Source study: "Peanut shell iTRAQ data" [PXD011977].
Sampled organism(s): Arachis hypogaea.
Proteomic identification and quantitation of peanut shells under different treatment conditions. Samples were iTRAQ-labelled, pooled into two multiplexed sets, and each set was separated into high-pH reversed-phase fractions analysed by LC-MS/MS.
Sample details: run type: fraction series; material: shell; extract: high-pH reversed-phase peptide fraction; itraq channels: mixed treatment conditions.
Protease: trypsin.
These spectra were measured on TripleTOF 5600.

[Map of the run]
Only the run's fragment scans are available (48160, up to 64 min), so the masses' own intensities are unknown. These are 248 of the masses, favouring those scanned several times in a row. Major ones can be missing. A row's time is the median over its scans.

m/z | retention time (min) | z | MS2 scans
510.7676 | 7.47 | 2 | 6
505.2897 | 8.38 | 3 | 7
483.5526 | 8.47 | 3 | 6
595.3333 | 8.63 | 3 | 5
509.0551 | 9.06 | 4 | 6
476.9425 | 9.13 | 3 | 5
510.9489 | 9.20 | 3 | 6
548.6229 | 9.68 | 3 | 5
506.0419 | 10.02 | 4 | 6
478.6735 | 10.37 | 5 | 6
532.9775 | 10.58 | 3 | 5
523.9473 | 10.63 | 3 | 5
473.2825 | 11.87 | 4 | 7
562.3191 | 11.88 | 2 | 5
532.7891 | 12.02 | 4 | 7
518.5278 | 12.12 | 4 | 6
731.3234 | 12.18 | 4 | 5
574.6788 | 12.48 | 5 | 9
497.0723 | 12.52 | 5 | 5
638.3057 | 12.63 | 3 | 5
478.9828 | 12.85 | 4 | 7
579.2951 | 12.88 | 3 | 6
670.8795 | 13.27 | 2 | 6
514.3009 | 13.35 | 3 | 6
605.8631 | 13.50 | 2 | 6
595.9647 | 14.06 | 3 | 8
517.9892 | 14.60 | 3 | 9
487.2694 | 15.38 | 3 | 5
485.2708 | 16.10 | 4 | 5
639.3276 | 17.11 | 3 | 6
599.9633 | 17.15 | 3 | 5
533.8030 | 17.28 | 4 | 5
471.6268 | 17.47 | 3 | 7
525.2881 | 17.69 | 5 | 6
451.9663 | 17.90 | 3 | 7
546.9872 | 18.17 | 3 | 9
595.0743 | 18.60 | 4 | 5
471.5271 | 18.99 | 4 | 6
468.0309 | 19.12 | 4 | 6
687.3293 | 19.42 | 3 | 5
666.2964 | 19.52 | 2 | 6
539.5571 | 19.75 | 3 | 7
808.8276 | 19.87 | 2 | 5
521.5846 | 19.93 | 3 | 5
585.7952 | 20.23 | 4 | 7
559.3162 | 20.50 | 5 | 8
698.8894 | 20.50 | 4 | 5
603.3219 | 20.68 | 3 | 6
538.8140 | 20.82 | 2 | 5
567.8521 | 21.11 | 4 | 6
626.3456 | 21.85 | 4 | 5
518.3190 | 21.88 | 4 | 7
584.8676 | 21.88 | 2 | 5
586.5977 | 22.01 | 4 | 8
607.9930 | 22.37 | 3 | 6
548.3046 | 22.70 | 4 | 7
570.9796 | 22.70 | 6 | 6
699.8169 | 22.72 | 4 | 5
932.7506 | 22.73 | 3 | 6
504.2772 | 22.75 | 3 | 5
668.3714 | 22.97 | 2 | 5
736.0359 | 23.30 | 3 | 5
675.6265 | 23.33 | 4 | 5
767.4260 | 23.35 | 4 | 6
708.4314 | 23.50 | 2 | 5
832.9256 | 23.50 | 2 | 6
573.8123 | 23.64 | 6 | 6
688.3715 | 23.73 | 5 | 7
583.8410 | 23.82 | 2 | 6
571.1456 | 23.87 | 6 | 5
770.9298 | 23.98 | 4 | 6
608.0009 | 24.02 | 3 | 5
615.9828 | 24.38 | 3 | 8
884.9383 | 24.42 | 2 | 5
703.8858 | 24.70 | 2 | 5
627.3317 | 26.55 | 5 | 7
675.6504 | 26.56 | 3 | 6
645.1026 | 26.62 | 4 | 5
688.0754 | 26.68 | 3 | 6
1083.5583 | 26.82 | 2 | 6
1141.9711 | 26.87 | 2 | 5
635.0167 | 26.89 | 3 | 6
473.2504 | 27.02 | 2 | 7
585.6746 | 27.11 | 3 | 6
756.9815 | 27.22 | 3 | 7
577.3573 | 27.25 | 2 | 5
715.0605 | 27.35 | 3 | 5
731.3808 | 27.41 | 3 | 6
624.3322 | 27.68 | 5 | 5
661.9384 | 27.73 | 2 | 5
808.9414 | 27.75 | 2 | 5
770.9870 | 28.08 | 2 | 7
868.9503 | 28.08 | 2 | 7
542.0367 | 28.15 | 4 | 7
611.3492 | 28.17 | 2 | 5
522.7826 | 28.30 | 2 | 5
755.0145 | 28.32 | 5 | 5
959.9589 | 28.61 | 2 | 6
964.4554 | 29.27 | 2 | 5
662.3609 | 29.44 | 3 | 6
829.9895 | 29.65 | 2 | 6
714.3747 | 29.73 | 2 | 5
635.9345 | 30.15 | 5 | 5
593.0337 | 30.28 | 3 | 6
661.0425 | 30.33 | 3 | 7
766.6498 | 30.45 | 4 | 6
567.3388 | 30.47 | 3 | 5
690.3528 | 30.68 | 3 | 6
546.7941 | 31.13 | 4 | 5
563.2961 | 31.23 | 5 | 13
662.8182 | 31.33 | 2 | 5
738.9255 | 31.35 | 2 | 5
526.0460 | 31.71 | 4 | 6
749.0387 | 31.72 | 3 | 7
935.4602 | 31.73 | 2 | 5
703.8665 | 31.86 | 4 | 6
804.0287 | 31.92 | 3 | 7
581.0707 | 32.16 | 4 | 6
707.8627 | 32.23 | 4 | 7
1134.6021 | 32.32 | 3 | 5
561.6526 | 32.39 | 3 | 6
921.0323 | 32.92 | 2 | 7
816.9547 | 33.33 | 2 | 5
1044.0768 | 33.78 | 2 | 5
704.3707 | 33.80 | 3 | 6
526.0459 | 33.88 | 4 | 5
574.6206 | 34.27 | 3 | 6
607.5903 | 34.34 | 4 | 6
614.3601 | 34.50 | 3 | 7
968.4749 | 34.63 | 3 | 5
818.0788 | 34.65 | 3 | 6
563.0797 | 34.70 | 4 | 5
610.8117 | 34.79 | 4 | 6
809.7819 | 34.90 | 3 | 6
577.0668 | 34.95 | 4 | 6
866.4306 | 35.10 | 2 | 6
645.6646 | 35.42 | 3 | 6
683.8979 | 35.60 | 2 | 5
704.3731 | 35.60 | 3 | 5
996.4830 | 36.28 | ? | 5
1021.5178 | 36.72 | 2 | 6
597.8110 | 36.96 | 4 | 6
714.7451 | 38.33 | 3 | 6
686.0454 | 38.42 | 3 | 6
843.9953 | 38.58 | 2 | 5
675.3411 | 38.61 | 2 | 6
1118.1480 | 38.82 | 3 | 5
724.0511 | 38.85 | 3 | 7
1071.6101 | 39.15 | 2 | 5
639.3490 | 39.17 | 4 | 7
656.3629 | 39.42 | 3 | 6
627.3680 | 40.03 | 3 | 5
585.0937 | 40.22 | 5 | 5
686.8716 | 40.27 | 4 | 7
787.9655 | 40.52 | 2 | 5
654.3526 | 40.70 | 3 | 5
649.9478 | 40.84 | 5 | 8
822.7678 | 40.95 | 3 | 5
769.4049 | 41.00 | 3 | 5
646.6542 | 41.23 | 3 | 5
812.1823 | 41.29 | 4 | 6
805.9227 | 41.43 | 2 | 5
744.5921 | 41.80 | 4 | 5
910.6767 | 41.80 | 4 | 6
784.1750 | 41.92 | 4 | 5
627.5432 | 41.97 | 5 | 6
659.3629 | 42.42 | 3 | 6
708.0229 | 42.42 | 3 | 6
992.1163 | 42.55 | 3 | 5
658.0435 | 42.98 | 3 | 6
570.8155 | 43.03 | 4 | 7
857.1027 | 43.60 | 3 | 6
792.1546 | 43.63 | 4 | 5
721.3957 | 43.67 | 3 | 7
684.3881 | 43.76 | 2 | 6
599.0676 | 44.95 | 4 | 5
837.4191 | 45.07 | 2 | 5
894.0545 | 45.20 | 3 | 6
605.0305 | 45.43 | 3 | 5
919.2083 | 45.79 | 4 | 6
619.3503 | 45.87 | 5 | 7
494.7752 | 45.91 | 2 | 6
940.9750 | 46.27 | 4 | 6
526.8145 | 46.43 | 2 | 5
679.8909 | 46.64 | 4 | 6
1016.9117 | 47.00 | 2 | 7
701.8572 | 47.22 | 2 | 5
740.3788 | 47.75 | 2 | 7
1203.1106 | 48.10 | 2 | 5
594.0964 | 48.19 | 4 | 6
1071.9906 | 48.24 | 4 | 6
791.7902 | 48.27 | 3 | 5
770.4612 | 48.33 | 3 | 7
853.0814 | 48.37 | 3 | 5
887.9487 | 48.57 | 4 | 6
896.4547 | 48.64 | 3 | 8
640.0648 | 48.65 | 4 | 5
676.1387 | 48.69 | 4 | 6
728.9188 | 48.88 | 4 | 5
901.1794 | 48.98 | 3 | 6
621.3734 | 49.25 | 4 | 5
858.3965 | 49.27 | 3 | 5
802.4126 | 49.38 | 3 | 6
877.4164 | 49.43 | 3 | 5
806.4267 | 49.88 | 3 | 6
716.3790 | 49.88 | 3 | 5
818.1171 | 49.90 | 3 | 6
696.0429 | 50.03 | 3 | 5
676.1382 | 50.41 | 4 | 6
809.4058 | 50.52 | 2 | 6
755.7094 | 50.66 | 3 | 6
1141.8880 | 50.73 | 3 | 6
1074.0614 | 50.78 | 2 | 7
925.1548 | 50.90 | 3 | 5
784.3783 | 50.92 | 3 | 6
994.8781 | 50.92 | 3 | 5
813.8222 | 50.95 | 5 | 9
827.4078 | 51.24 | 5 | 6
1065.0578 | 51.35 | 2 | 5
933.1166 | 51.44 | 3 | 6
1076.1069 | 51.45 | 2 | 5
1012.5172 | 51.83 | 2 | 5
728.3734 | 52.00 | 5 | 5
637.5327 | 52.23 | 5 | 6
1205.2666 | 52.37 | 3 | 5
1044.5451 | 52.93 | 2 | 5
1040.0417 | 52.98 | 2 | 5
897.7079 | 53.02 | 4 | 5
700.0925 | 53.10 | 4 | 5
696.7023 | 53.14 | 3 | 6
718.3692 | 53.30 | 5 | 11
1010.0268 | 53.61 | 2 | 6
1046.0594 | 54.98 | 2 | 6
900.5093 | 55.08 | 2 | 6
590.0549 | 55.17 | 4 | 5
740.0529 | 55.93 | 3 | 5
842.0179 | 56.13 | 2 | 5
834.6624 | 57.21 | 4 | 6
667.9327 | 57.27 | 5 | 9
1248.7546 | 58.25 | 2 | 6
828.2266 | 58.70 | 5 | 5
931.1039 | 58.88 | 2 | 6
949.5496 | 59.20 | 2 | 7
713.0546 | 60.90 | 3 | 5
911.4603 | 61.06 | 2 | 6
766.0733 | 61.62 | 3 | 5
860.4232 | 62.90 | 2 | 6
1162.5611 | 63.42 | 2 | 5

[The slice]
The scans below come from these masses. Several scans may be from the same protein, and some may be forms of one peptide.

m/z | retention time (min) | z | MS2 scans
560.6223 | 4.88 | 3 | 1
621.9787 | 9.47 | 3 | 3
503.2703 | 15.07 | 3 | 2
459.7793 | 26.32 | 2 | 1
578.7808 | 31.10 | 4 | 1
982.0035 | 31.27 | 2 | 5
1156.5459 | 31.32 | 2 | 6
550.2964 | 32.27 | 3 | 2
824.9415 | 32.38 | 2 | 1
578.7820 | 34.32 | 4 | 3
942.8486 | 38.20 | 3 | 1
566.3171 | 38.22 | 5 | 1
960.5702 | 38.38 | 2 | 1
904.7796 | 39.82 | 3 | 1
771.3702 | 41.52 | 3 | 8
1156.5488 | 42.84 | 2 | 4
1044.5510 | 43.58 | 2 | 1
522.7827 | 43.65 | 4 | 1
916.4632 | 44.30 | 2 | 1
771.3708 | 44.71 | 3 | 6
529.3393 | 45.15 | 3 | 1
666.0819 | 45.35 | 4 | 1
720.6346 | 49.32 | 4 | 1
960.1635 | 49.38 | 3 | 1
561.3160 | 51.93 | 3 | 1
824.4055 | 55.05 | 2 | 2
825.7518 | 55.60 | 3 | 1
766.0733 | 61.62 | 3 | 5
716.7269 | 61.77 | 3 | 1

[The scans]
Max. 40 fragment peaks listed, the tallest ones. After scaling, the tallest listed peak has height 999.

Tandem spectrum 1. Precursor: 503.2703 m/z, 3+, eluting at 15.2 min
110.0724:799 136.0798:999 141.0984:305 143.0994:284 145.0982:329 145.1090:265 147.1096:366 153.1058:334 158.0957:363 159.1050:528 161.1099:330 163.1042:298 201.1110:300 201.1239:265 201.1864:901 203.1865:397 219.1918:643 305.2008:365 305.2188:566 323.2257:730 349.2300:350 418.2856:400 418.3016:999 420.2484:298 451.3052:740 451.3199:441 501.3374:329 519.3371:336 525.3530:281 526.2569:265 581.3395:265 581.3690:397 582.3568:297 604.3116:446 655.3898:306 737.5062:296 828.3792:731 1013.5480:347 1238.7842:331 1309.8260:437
Fragment annotation: 526.2569 y4 | 828.3792 y8 | 418.3016 b1 +(itraq8)-L | 581.3690 b2 +Y
Assignment: (itraq8)-LYVGGSTSYTR
Estimated confidence: strong, 90%

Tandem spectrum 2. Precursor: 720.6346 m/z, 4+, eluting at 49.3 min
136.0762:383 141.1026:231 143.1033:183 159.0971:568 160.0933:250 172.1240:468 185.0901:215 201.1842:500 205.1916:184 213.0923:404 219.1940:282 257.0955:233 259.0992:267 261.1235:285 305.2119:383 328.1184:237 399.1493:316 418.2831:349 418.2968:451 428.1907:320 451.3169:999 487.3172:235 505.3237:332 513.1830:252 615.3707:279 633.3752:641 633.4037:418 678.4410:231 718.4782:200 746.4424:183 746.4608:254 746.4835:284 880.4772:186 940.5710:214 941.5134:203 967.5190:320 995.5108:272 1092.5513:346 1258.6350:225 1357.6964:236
Fragment annotation: 451.3169 y1 +K(itraq8) | 880.4772 y5 | 995.5108 y6 +D | 1092.5513 y7 +P | 418.2968 b1 +(itraq8)-L | 505.3237 b2 +S | 633.3752 b3 +Q | 746.4608 b4 +L | 1258.6350 b9 | 1357.6964 b10 +V | 487.3172 b2-18 | 615.3707 b3-18 | 941.5134 b6-17 | 305.2119 tag ion
Assignment: (itraq8)-LSQLPDANN(deam)VVIAFPDDGAWK(itraq8)
Estimated confidence: weak, 40%
Alternative assignments: (itraq8)-LSQLPDAN(deam)NVVIAFPDDGAWK(itraq8) (weak, 40%)
These differ only in where the modification sits.

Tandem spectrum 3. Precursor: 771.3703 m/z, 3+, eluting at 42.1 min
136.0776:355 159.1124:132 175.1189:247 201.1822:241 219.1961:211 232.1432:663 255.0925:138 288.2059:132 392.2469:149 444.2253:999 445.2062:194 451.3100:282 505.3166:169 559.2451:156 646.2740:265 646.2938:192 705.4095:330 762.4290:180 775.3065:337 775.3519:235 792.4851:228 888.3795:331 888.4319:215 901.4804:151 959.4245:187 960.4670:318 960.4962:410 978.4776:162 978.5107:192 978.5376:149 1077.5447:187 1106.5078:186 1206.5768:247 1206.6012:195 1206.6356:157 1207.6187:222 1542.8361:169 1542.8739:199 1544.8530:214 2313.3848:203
Fragment annotation: 175.1189 y1 +R | 232.1432 y2 +G | 444.2253 y4 +PD | 559.2451 y5 +D | 646.2740 y6 +S | 775.3065 y7 +E | 959.4245 y9 +AI | 1106.5078 y10 +F | 392.2469 b1 +(itraq8)-S | 705.4095 b4 +LAE | 762.4290 b5 +G | 978.5107 b7 +ES | 1206.6012 b9 +VE | 960.4962 b7-18
Assignment: (itraq8)-SLAEGESVEFAIESDPDGR
Estimated confidence: very strong, 99%

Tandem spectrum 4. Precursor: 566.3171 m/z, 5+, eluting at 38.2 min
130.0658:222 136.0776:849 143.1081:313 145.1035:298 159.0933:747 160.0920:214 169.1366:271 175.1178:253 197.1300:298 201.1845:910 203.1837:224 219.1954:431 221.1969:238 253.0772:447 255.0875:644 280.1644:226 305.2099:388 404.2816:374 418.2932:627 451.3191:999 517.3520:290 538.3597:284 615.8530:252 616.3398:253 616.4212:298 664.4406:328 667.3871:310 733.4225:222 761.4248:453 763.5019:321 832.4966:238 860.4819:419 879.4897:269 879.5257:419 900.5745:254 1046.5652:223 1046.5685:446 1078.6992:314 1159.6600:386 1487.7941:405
Fragment annotation: 451.3191 y1 +K(itraq8) | 538.3597 y2 +S | 667.3871 y3 +E | 761.4248 b4 | 860.4819 b5 +V | 1046.5685 b6 +W | 1159.6600 b7 +L | 615.8530 b8(2+) +A | 1487.7941 b11 +AEG | 733.4225 a4 | 832.4966 a5 | 136.0776 immonium Y | 159.0933 immonium W
Assignment: (itraq8)-RADNVWLAAEGVYLPVTESK(itraq8) isolated at M+1
Estimated confidence: strong, 90%

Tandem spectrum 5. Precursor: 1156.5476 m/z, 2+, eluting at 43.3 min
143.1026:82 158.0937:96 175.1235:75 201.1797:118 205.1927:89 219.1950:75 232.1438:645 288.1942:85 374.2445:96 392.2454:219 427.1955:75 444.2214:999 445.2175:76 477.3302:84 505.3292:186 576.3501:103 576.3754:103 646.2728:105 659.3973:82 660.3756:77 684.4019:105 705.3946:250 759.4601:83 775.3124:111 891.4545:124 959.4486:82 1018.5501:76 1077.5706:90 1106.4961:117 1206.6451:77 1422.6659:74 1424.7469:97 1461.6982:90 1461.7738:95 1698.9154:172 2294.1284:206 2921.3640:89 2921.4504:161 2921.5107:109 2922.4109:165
Same neutral mass as scan 3, in a different charge state. Shared peaks include that scan's b1, b4, y2, y4, y6, y7 and y10.
Fragment annotation: 232.1438 y2 +GR | 444.2214 y4 +PD | 646.2728 y6 +SD | 775.3124 y7 +E | 959.4486 y9 +AI | 1106.4961 y10 +F | 392.2454 b1 +(itraq8)-S | 505.3292 b2 +L | 576.3754 b3 +A | 705.3946 b4 +E | 1077.5706 b8 | 1424.7469 b11 +EFA | 158.0937 y1-17 | 427.1955 y4-17 | 477.3302 a2
Assignment: (itraq8)-SLAEGESVEFAIESDPDGR
Estimated confidence: very strong, 99%

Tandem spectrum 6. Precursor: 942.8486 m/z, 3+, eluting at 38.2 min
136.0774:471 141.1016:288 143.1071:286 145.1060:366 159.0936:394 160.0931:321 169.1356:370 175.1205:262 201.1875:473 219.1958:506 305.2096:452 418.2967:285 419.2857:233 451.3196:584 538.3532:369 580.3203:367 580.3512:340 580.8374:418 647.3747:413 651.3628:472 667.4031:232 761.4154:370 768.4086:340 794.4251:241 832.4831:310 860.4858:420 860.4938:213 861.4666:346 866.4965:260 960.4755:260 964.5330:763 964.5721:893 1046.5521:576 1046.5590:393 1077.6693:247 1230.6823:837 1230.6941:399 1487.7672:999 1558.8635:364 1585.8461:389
Fragment annotation: 451.3196 y1 +K(itraq8) | 538.3532 y2 +S | 667.4031 y3 +E | 964.5721 y6 +PVT | 647.3747 b3 +(itraq8)-RAD | 761.4154 b4 +N | 860.4858 b5 +V | 1046.5590 b6 +W | 580.3203 b7(2+) +L | 1230.6941 b8 +A | 651.3628 b9(2+) +A | 1487.7672 b11 +EG | 136.0774 immonium Y | 159.0936 immonium W | 305.2096 tag ion
Assignment: (itraq8)-RADNVWLAAEGVYLPVTESK(itraq8)
Estimated confidence: very strong, 99%

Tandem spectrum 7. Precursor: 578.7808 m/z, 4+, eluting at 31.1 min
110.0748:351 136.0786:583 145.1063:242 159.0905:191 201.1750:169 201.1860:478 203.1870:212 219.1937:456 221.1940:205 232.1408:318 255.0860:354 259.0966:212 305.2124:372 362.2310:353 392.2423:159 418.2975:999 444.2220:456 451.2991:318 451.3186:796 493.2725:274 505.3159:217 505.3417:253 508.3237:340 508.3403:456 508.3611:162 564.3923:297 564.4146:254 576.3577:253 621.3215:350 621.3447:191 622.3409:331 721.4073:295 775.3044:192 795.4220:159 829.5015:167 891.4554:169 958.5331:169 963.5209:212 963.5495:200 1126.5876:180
The same neutral mass as scan 3, in a different charge state, but 11 min earlier. Shared peaks include that scan's b1, y2, y4 and y7.
Fragment annotation: 232.1408 y2 +GR | 444.2220 y4 +PD | 775.3044 y7 +ESD | 392.2423 b1 +(itraq8)-S | 505.3159 b2 +L | 576.3577 b3 +A | 891.4554 b6 +EGE | 305.2124 tag ion
Assignment: (itraq8)-SLAEGESVEFAIESDPDGR
Estimated confidence: strong, 90%

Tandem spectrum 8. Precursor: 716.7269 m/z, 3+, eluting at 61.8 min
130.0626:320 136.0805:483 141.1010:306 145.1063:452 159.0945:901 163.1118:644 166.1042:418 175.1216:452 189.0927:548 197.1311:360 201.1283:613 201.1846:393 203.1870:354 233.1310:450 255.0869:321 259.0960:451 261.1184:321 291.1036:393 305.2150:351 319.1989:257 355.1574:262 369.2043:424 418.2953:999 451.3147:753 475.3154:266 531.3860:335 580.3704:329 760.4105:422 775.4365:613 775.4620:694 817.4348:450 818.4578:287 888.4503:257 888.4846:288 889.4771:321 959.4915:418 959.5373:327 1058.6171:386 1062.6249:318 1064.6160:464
Fragment annotation: 175.1216 y1 +R | 760.4105 y7 | 817.4348 y8 +G | 888.4846 y9 +A | 959.4915 y10 +A | 418.2953 b1 +(itraq8)-L | 531.3860 b2 +L | 775.4620 b4 +ED | 1058.6171 b7-18 | 159.0945 immonium W | 305.2150 tag ion
Assignment: (itraq8)-LLEDLTSLAAGGSAAWLR
Estimated confidence: strong, 90%

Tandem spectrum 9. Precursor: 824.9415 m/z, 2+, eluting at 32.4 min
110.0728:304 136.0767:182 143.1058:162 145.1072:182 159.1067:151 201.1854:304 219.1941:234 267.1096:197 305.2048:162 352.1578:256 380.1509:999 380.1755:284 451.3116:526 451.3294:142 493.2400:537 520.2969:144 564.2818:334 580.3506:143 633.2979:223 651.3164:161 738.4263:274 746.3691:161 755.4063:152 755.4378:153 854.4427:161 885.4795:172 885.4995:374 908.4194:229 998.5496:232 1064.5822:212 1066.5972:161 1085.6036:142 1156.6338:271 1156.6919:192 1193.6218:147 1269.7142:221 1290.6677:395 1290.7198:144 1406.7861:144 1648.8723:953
Fragment annotation: 451.3116 y1 +K(itraq8) | 580.3506 y2 +E | 738.4263 y4 +GT | 885.4995 y5 +F | 1085.6036 y7 +SI | 1156.6338 y8 +A | 1269.7142 y9 +L | 1406.7861 y10 +H | 380.1509 b3 +(ac)-AEH | 493.2400 b4 +L | 564.2818 b5 +A | 651.3164 b6 +S | 633.2979 b6-18 | 746.3691 b7-18 | 352.1578 a3 | 1648.8723 p | 110.0728 immonium H
Assignment: (ac)-AEHLASIFGTEK(itraq8)
Estimated confidence: very strong, 99%

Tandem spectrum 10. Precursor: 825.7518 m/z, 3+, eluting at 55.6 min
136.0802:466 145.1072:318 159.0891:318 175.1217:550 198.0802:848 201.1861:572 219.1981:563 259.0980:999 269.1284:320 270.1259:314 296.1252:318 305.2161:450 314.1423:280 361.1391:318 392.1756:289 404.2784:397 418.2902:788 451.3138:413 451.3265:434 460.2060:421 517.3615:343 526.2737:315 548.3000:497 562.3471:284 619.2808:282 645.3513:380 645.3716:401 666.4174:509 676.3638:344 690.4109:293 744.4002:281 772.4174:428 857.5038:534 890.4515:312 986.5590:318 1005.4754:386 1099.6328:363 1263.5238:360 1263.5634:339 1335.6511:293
Fragment annotation: 175.1217 y1 +R | 645.3513 y5 | 857.5038 y7 +LV | 986.5590 y8 +E | 1099.6328 y9 +L | 548.3000 b2 +(itraq8)-QD | 676.3638 b3 +Q | 890.4515 b5 +VD | 1005.4754 b6 +D | 1263.5634 b8 +EE
Assignment: (itraq8)-QDQVDDEELLELVELEVR
Estimated confidence: very strong, 99%

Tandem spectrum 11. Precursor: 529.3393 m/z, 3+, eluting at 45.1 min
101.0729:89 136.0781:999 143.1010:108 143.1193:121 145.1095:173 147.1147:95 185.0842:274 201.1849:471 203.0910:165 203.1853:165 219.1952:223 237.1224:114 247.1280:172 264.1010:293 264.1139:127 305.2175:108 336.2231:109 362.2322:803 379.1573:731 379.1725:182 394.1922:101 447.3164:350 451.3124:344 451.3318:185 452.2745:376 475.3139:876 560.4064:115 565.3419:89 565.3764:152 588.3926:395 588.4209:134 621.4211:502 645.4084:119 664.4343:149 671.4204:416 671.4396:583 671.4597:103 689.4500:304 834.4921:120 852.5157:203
Fragment annotation: 451.3124 y1 +K(itraq8) | 621.4211 y3 +GL | 362.2322 b1 +(itraq8)-G | 475.3139 b2 +L | 588.3926 b3 +L | 689.4500 b4 +T | 852.5157 b5 +Y | 671.4396 b4-18 | 834.4921 b5-18 | 447.3164 a2 | 560.4064 a3 | 136.0781 immonium Y
Assignment: (itraq8)-GLLTYLGLK(itraq8)
Estimated confidence: very strong, 99%

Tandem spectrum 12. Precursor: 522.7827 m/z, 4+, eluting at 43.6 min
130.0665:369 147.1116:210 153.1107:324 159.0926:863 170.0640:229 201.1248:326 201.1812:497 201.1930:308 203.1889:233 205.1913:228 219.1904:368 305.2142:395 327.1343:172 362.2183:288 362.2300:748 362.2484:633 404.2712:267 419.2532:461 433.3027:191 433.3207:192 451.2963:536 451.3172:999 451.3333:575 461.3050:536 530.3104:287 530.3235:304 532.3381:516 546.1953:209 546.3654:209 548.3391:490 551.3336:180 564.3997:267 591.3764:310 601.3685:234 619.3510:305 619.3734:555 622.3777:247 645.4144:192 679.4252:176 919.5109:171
Fragment annotation: 451.3172 y1 +K(itraq8) | 564.3997 y2 +L | 679.4252 y3 +D | 362.2300 b1 +(itraq8)-G | 461.3050 b2 +V | 548.3391 b3 +S | 619.3734 b4 +A | 919.5109 b6 +WN | 530.3235 b3-18 | 601.3685 b4-18 | 433.3027 a2 | 591.3764 a4 | 159.0926 immonium W | 305.2142 tag ion
Assignment: (itraq8)-GVSAWNFDLDDLK(itraq8)
Estimated confidence: very strong, 99%

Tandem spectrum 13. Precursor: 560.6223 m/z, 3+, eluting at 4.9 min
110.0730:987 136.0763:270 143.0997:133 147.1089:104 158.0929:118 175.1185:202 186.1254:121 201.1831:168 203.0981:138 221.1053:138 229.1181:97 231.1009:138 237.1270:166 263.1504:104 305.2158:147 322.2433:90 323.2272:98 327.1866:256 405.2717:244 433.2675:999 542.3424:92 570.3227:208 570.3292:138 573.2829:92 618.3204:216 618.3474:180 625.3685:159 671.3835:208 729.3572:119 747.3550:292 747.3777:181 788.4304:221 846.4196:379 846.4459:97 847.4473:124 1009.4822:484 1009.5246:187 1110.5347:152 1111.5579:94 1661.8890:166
Fragment annotation: 175.1185 y1 +R | 618.3204 y5 | 747.3550 y6 +E | 846.4196 y7 +V | 1009.4822 y8 +Y | 1110.5347 y9 +T | 433.2675 b1 +(itraq8)-Q | 570.3292 b2 +H | 671.3835 b3 +T | 158.0929 y1-17 | 729.3572 y6-18 | 327.1866 b3-18(2+) | 573.2829 b7-18(2+) | 405.2717 a1 | 542.3424 a2 | 229.1181 int(VE) | 110.0730 immonium H | 136.0763 immonium Y
Assignment: (itraq8)-QHTYVETENVR
Estimated confidence: very strong, 99%

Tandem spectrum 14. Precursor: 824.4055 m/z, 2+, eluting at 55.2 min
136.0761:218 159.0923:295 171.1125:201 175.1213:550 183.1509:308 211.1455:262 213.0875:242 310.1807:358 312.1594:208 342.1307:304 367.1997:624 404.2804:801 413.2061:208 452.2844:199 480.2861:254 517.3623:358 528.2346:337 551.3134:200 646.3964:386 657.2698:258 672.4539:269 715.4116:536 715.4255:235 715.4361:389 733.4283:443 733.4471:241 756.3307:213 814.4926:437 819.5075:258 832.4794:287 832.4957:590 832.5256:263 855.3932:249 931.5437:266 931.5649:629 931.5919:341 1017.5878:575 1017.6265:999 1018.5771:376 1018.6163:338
Fragment annotation: nothing assigned
Assignment: none found

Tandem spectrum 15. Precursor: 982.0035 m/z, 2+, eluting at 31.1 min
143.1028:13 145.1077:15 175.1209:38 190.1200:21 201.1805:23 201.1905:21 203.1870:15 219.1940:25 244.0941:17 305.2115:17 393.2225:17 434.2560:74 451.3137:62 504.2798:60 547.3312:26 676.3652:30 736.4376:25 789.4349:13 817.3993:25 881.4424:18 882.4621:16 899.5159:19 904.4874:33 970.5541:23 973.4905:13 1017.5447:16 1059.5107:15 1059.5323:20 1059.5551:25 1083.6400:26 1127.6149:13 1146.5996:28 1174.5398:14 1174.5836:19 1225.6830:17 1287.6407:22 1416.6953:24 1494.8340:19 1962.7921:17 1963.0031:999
Fragment annotation: 175.1209 y1 +R | 504.2798 y4 +TID | 817.3993 y7 +PTD | 1059.5323 y9 +IE | 1174.5398 y10 +D | 1287.6407 y11 +I | 1416.6953 y12 +E | 434.2560 b1 +(itraq8)-E | 547.3312 b2 +I | 904.4874 b5 +EID | 1146.5996 b7 +IE | 1225.6830 b8-18 | 973.4905 p-17(2+) | 1963.0031 p | 305.2115 tag ion
Assignment: (itraq8)-EIEIDIEPTDTIDR
Estimated confidence: very strong, 99%

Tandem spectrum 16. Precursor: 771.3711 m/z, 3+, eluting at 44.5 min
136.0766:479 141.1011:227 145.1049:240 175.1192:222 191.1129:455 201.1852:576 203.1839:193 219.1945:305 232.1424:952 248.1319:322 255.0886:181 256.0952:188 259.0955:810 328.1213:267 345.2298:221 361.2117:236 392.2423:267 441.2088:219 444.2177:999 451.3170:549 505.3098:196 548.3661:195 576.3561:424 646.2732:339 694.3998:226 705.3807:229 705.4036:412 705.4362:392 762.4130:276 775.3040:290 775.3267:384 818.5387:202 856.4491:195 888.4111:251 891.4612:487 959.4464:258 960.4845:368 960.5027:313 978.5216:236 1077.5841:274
Same precursor as scan 3, but 2 min later. Recurring here: scan 3's b1, b4, b7, y1, y2, y4, y6 and y9.
Fragment annotation: 175.1192 y1 +R | 232.1424 y2 +G | 444.2177 y4 +PD | 646.2732 y6 +SD | 775.3267 y7 +E | 888.4111 y8 +I | 959.4464 y9 +A | 392.2423 b1 +(itraq8)-S | 576.3561 b3 +LA | 705.4036 b4 +E | 891.4612 b6 +GE | 978.5216 b7 +S | 1077.5841 b8 +V | 960.5027 b7-18 | 548.3661 a3
Assignment: (itraq8)-SLAEGESVEFAIESDPDGR
Estimated confidence: very strong, 99%

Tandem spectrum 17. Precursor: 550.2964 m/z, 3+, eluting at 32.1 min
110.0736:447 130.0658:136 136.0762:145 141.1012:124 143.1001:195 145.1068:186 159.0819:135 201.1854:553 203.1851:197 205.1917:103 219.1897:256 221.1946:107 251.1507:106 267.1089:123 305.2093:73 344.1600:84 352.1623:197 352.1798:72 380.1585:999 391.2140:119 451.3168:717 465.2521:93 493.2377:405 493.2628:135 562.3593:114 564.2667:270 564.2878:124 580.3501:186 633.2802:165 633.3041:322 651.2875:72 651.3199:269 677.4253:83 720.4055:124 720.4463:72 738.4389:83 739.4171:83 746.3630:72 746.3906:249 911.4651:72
The same neutral mass as scan 9, in a different charge state and at about the same time. Shared peaks include scan 9's b3, b4, b5, b6, y1, y2 and y4.
Fragment annotation: 451.3168 y1 +K(itraq8) | 580.3501 y2 +E | 738.4389 y4 +GT | 380.1585 b3 +(ac)-AEH | 493.2377 b4 +L | 564.2878 b5 +A | 651.3199 b6 +S | 911.4651 b8 +IF | 562.3593 y2-18 | 720.4055 y4-18 | 633.3041 b6-18 | 746.3906 b7-18 | 352.1623 a3 | 251.1507 int(HL) | 267.1089 int(EH) | 110.0736 immonium H
Assignment: (ac)-AEHLASIFGTEK(itraq8)
Estimated confidence: very strong, 99%

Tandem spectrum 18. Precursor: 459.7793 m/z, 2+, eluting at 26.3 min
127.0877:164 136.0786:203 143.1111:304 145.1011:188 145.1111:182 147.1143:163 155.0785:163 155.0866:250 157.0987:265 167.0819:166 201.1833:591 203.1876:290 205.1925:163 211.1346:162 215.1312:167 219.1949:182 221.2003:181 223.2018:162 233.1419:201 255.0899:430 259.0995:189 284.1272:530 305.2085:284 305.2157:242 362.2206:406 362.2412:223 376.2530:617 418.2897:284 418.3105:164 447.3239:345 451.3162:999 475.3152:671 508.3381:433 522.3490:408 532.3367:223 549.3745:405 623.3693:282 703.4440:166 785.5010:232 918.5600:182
Fragment annotation: nothing assigned
Assignment: no confident match

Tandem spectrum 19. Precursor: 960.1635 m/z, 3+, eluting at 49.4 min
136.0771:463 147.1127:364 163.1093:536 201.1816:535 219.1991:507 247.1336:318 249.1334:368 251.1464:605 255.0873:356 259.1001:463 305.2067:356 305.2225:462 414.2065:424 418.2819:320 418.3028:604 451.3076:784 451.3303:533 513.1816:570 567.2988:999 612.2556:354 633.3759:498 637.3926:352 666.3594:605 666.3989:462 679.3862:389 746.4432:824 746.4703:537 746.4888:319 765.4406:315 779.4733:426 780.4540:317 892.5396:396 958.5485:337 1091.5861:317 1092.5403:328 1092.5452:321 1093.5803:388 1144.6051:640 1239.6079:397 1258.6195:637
Fragment annotation: 451.3076 y1 +K(itraq8) | 637.3926 y2 +W | 765.4406 y4 +GA | 1092.5452 y7 +PDD | 1239.6079 y8 +F | 418.3028 b1 +(itraq8)-L | 633.3759 b3 +SQ | 746.4703 b4 +L | 958.5485 b6 +PD
Assignment: (itraq8)-LSQLPDANNVVIAFPDDGAWK(itraq8)
Estimated confidence: strong, 90%

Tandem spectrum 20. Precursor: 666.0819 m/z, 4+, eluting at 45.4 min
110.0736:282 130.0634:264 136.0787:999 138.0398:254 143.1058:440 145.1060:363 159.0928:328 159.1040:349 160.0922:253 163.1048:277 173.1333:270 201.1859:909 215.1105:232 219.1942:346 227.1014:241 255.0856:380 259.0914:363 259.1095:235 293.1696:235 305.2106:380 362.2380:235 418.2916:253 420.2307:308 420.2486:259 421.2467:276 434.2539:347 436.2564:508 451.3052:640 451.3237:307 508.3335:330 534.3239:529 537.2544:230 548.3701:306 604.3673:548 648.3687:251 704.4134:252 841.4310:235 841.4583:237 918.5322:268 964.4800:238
Fragment annotation: nothing assigned
Assignment: unassigned

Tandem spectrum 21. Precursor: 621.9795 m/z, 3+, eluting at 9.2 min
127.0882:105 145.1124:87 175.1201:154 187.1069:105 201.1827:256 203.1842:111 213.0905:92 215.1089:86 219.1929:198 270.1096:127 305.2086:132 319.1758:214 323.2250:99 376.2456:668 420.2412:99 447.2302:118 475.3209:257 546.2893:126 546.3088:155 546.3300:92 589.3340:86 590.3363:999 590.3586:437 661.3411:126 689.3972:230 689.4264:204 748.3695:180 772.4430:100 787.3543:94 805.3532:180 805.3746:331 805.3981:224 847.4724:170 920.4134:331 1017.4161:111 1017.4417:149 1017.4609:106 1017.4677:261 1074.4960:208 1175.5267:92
Fragment annotation: 175.1201 y1 +R | 319.1758 y3 +GS | 447.2302 y4 +Q | 546.3088 y5 +V | 661.3411 y6 +N(deam) | 748.3695 y7 +S | 805.3746 y8 +G | 920.4134 y9 +D | 1017.4609 y10 +P | 1074.4960 y11 +G | 1175.5267 y12 +T | 376.2456 b1 +(itraq8)-A | 475.3209 b2 +V | 590.3363 b3 +D | 689.4264 b4 +V | 847.4724 b6 +TG | 787.3543 y8-18 | 772.4430 b5-18 | 270.1096 int(GPD)
Assignment: (itraq8)-AVDVTGPDGSN(deam)VQGSR
Estimated confidence: very strong, 98%

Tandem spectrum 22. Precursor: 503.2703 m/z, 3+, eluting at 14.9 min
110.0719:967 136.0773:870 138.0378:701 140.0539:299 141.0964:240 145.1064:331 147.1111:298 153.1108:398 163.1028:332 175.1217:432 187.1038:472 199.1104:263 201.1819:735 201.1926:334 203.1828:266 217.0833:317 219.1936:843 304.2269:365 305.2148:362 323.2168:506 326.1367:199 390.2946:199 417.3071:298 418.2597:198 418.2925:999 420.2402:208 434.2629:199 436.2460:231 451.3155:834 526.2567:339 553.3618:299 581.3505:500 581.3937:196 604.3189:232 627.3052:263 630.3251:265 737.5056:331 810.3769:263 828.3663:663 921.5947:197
Same precursor as scan 1 and at about the same time. Recurring here: scan 1's b1, y4 and y8.
Fragment annotation: 526.2567 y4 | 627.3052 y5 +T | 828.3663 y8 +GGS | 418.2925 b1 +(itraq8)-L | 581.3505 b2 +Y | 810.3769 y8-18 | 390.2946 a1 | 553.3618 a2 | 136.0773 immonium Y
Assignment: (itraq8)-LYVGGSTSYTR
Estimated confidence: very strong, 99%

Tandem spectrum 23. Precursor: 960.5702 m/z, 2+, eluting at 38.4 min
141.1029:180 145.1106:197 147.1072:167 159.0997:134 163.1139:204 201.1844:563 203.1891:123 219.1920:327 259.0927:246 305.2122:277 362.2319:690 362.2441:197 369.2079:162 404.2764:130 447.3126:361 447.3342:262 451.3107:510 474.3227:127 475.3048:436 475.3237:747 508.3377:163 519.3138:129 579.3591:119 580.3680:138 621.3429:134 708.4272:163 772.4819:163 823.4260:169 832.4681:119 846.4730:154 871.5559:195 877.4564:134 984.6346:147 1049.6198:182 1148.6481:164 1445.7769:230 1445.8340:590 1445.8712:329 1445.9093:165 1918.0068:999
Fragment annotation: 451.3107 y1 +K(itraq8) | 508.3377 y2 +G | 708.4272 y4 +EA | 1049.6198 y7 +LLD | 1445.8340 y11 | 362.2319 b1 +(itraq8)-G | 475.3237 b2 +I | 772.4819 b5 +PSL | 871.5559 b6 +V | 984.6346 b7 +L | 305.2122 tag ion
Assignment: (itraq8)-GIPSLVLLDEAGK(itraq8)
Estimated confidence: very strong, 99%

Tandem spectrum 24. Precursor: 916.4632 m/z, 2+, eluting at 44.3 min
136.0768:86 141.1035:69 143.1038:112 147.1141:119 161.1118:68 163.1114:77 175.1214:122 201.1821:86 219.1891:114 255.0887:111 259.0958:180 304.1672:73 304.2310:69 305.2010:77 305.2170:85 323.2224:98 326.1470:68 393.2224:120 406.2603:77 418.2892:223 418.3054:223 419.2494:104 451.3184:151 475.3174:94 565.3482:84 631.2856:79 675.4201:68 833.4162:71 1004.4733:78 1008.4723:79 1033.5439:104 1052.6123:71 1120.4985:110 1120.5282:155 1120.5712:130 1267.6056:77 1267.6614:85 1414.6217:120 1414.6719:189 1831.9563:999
Fragment annotation: 175.1214 y1 +R | 393.2224 y3 +FA | 1120.5282 y10 | 1267.6056 y11 +F | 1414.6719 y12 +F | 418.2892 b1 +(itraq8)-I | 1831.9563 p
Assignment: (itraq8)-IFFPEASEVDFAR
Estimated confidence: strong, 90%

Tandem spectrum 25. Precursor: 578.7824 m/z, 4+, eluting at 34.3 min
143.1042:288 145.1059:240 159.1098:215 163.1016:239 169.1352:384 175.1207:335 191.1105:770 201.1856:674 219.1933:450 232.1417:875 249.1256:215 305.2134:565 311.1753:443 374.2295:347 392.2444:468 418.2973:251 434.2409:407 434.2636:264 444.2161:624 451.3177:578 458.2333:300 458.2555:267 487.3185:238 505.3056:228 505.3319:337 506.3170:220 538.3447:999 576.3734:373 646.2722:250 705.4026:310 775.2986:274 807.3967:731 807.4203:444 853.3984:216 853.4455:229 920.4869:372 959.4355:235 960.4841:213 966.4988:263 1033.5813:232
Same precursor as scan 7, but 3 min later. Recurring here: that scan's b1, y2 and y4.
Fragment annotation: 175.1207 y1 +R | 232.1417 y2 +G | 444.2161 y4 +PD | 646.2722 y6 +SD | 959.4355 y9 +AIE | 392.2444 b1 +(itraq8)-S | 505.3319 b2 +L | 576.3734 b3 +A | 705.4026 b4 +E | 487.3185 b2-18 | 960.4841 b7-18 | 305.2134 tag ion
Assignment: (itraq8)-SLAEGESVEFAIESDPDGR
Estimated confidence: very strong, 99%

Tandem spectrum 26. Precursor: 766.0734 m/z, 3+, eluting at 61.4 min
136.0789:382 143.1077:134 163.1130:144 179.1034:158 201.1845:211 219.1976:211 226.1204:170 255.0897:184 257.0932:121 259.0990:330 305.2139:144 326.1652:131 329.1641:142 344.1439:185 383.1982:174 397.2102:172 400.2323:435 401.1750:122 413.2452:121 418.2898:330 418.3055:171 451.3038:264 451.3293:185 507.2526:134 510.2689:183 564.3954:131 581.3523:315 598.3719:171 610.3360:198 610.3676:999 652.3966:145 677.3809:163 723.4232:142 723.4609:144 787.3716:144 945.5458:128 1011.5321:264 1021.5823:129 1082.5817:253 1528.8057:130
Fragment annotation: 400.2323 y3 +PQR | 610.3676 y5 +PI | 723.4609 y6 +I | 418.2898 b1 +(itraq8)-I | 581.3523 b2 +Y | 652.3966 b3 +A | 1011.5321 b6 +LMD | 1082.5817 b7 +A | 383.1982 y3-17 | 305.2139 tag ion
Assignment: (itraq8)-IYALMDAVDNYIPIPQR
Estimated confidence: very strong, 99%

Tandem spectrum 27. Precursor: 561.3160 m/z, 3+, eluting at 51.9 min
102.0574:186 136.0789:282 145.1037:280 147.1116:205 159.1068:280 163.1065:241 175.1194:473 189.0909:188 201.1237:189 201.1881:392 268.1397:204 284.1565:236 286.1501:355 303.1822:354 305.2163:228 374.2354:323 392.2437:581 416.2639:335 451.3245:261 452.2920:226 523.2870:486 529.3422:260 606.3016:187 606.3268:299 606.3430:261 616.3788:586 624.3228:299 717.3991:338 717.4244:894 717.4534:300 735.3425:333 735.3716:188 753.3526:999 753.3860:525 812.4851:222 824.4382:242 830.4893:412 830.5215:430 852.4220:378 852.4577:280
Fragment annotation: 175.1194 y1 +R | 303.1822 y2 +Q | 416.2639 y3 +L | 529.3422 y4 +I | 616.3788 y5 +S | 717.4244 y6 +T | 830.5215 y7 +I | 392.2437 b1 +(itraq8)-S | 523.2870 b2 +M | 624.3228 b3 +T | 753.3860 b4 +E | 852.4577 b5 +V | 286.1501 y2-17 | 812.4851 y7-18 | 606.3268 b3-18 | 735.3716 b4-18 | 201.1237 int(SI) | 305.2163 tag ion
Assignment: (itraq8)-SMTEVITSILQR
Estimated confidence: very strong, 99%

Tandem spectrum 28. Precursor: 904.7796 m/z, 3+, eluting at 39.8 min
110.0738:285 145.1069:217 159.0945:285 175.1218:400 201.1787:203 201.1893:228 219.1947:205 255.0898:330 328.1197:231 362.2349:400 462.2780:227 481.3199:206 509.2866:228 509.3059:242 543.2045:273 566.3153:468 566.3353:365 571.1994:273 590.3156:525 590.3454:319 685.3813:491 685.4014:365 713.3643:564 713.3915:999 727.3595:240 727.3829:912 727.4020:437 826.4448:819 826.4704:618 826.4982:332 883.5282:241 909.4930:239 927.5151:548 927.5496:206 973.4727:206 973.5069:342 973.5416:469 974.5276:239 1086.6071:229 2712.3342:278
Fragment annotation: 175.1218 y1 +R | 590.3156 y5 | 727.3829 y6 +H | 826.4448 y7 +V | 973.5069 y8 +F | 1086.6071 y9 +L | 362.2349 b1 +(itraq8)-G | 509.3059 b2 +F | 566.3153 b3 +G | 713.3915 b4 +F | 826.4704 b5 +I | 927.5151 b6 +T | 2712.3342 p | 571.1994 int(PDDGGE) | 110.0738 immonium H
Assignment: (itraq8)-GFGFITPDDGGEELFVHQSSIR
Estimated confidence: very strong, 99%

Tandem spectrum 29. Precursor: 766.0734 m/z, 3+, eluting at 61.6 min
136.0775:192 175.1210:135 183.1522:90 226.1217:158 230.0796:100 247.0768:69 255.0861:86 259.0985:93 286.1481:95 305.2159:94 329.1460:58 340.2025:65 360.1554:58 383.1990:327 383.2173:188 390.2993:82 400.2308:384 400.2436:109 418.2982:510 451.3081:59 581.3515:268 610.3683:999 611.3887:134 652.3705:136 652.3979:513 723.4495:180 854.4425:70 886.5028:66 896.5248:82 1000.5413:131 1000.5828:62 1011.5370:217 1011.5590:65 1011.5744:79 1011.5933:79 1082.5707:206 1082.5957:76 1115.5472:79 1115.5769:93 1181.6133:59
Same precursor as scan 26 and at about the same time. The peaks in common include that scan's b1, b2, b3, b7, y3, y5 and y6.
Fragment annotation: 175.1210 y1 +R | 400.2308 y3 +PQ | 610.3683 y5 +PI | 723.4495 y6 +I | 886.5028 y7 +Y | 1000.5413 y8 +N | 1115.5769 y9 +D | 418.2982 b1 +(itraq8)-I | 581.3515 b2 +Y | 652.3979 b3 +A | 896.5248 b5 +LM | 1011.5590 b6 +D | 1082.5957 b7 +A | 286.1481 y2-17 | 383.1990 y3-17 | 390.2993 a1 | 230.0796 int(DN) | 247.0768 int(MD) | 329.1460 int(VDN) | 136.0775 immonium Y
Assignment: (itraq8)-IYALMDAVDNYIPIPQR
Estimated confidence: very strong, 99%

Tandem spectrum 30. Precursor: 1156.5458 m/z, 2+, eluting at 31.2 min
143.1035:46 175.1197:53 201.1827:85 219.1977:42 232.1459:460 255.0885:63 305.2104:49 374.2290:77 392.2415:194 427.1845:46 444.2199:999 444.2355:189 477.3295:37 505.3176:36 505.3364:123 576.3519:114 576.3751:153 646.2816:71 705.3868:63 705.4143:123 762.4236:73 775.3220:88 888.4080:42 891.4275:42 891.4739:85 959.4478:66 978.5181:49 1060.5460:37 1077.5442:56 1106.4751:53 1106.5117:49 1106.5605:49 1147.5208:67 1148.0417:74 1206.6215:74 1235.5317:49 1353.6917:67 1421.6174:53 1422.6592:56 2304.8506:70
The same precursor as scan 5, but 12 min earlier. Recurring here: scan 5's b1, b2, b3, y4, y6, y7, y9 and y10.
Fragment annotation: 175.1197 y1 +R | 444.2199 y4 +PDG | 646.2816 y6 +SD | 775.3220 y7 +E | 888.4080 y8 +I | 959.4478 y9 +A | 1106.5117 y10 +F | 1235.5317 y11 +E | 392.2415 b1 +(itraq8)-S | 505.3364 b2 +L | 576.3751 b3 +A | 705.4143 b4 +E | 762.4236 b5 +G | 891.4739 b6 +E | 978.5181 b7 +S | 1206.6215 b9 +VE | 1353.6917 b10 +F | 477.3295 a2 | 1148.0417 p-17(2+)
Assignment: (itraq8)-SLAEGESVEFAIESDPDGR
Estimated confidence: very strong, 99%

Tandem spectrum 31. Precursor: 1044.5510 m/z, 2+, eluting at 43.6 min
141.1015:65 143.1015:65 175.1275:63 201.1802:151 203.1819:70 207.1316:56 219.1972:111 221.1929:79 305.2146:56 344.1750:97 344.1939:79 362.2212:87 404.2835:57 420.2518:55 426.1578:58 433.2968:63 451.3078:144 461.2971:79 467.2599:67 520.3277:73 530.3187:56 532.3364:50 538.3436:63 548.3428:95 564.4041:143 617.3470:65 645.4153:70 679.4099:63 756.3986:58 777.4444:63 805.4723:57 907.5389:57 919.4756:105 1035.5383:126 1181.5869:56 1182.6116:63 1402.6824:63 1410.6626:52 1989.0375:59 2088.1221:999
Same neutral mass as scan 12, at another charge and at about the same time. Recurring here: that scan's b2, b3 and y2.
Fragment annotation: 564.4041 y2 +LK(itraq8) | 907.5389 y5 +LDD | 461.2971 b2 +(itraq8)-GV | 548.3428 b3 +S | 919.4756 b6 +AWN | 1181.5869 b8 +FD | 777.4444 y4-17 | 530.3187 b3-18 | 2088.1221 p | 305.2146 tag ion
Assignment: (itraq8)-GVSAWNFDLDDLK(itraq8)
Estimated confidence: strong, 90%

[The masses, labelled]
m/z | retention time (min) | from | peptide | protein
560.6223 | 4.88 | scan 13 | (itraq8)-QHTYVETENVR | Coatomer subunit delta (A0A445BEC7)
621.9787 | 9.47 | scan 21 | (itraq8)-AVDVTGPDGSN(deam)VQGSR | Uncharacterized protein (A0A445A8H5)
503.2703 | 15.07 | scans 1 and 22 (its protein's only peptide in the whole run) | (itraq8)-LYVGGSTSYTR | isoleucine--tRNA ligase (A0A444XGX6) (rests on one peptide)
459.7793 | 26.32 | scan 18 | unknown | -
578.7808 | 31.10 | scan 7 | (itraq8)-SLAEGESVEFAIESDPDGR | Uncharacterized protein (A0A445A8H5)
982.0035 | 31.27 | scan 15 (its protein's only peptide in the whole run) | (itraq8)-EIEIDIEPTDTIDR | Ubiquitin-like domain-containing protein (A0A444Y0B6) (rests on one peptide)
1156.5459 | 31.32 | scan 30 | (itraq8)-SLAEGESVEFAIESDPDGR | Uncharacterized protein (A0A445A8H5)
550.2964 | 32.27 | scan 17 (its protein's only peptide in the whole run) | (ac)-AEHLASIFGTEK(itraq8) | Splicing factor U2af small subunit B (A0A445B0Q6) (rests on one peptide)
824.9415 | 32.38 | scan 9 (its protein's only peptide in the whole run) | (ac)-AEHLASIFGTEK(itraq8) | Splicing factor U2af small subunit B (A0A445B0Q6) (rests on one peptide)
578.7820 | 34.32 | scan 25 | (itraq8)-SLAEGESVEFAIESDPDGR | Uncharacterized protein (A0A445A8H5)
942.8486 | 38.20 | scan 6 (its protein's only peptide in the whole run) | (itraq8)-RADNVWLAAEGVYLPVTESK(itraq8) | MIR domain-containing protein (A0A444X5X9) (rests on one peptide)
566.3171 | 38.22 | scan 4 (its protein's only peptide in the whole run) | (itraq8)-RADNVWLAAEGVYLPVTESK(itraq8) isolated at M+1 | MIR domain-containing protein (A0A444X5X9) (rests on one peptide)
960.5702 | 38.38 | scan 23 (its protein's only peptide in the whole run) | (itraq8)-GIPSLVLLDEAGK(itraq8) | protein-disulfide reductase (A0A444ZVS4) (rests on one peptide)
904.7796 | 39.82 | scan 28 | (itraq8)-GFGFITPDDGGEELFVHQSSIR | Uncharacterized protein (A0A445A8H5)
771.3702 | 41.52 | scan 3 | (itraq8)-SLAEGESVEFAIESDPDGR | Uncharacterized protein (A0A445A8H5)
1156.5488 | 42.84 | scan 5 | (itraq8)-SLAEGESVEFAIESDPDGR | Uncharacterized protein (A0A445A8H5)
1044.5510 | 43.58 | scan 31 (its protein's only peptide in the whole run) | (itraq8)-GVSAWNFDLDDLK(itraq8) | Protein kinase domain-containing protein (A0A444XPC4) (rests on one peptide)
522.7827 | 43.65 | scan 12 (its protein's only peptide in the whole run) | (itraq8)-GVSAWNFDLDDLK(itraq8) | Protein kinase domain-containing protein (A0A444XPC4) (rests on one peptide)
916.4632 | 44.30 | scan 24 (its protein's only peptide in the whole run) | (itraq8)-IFFPEASEVDFAR | DUF1995 domain-containing protein (A0A444WVI5) (rests on one peptide)
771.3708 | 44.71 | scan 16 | (itraq8)-SLAEGESVEFAIESDPDGR | Uncharacterized protein (A0A445A8H5)
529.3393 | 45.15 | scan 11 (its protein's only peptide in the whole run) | (itraq8)-GLLTYLGLK(itraq8) | C2H2-type domain-containing protein (A0A445CVW7) (rests on one peptide)
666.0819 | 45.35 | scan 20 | unknown | -
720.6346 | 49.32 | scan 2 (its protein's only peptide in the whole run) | (itraq8)-LSQLPDANN(deam)VVIAFPDDGAWK(itraq8) (site uncertain) | ribose-phosphate diphosphokinase (A0A444YEU5) (rests on one peptide)
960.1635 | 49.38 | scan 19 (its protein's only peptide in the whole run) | (itraq8)-LSQLPDANNVVIAFPDDGAWK(itraq8) | ribose-phosphate diphosphokinase (A0A444YEU5) (rests on one peptide)
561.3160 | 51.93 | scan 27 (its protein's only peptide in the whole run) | (itraq8)-SMTEVITSILQR | CBS domain-containing protein (A0A444XWK4) (rests on one peptide)
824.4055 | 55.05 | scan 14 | unknown | -
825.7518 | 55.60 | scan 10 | (itraq8)-QDQVDDEELLELVELEVR | Elongation factor Tu (A0A445AB33) (or a close relative)
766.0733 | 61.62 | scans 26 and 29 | (itraq8)-IYALMDAVDNYIPIPQR | a variant or close relative of Elongation factor Tu (A0A445AB33)
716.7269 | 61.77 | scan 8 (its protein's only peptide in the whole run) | (itraq8)-LLEDLTSLAAGGSAAWLR | Protein MON2 homolog (A0A444XM27) (rests on one peptide)

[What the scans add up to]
- Scans 3, 5, 7, 16, 21, 25, 28 and 30: 3 peptides of Uncharacterized protein (Ahy_B03g067931, A0A445A8H5). These scans cover residues 16-37, 43-61 and 64-79 of its 195 residues.
- Scans 10, 26 and 29: 2 peptides of Elongation factor Tu (Ahy_B03g068713, A0A445AB33) or of its close relatives.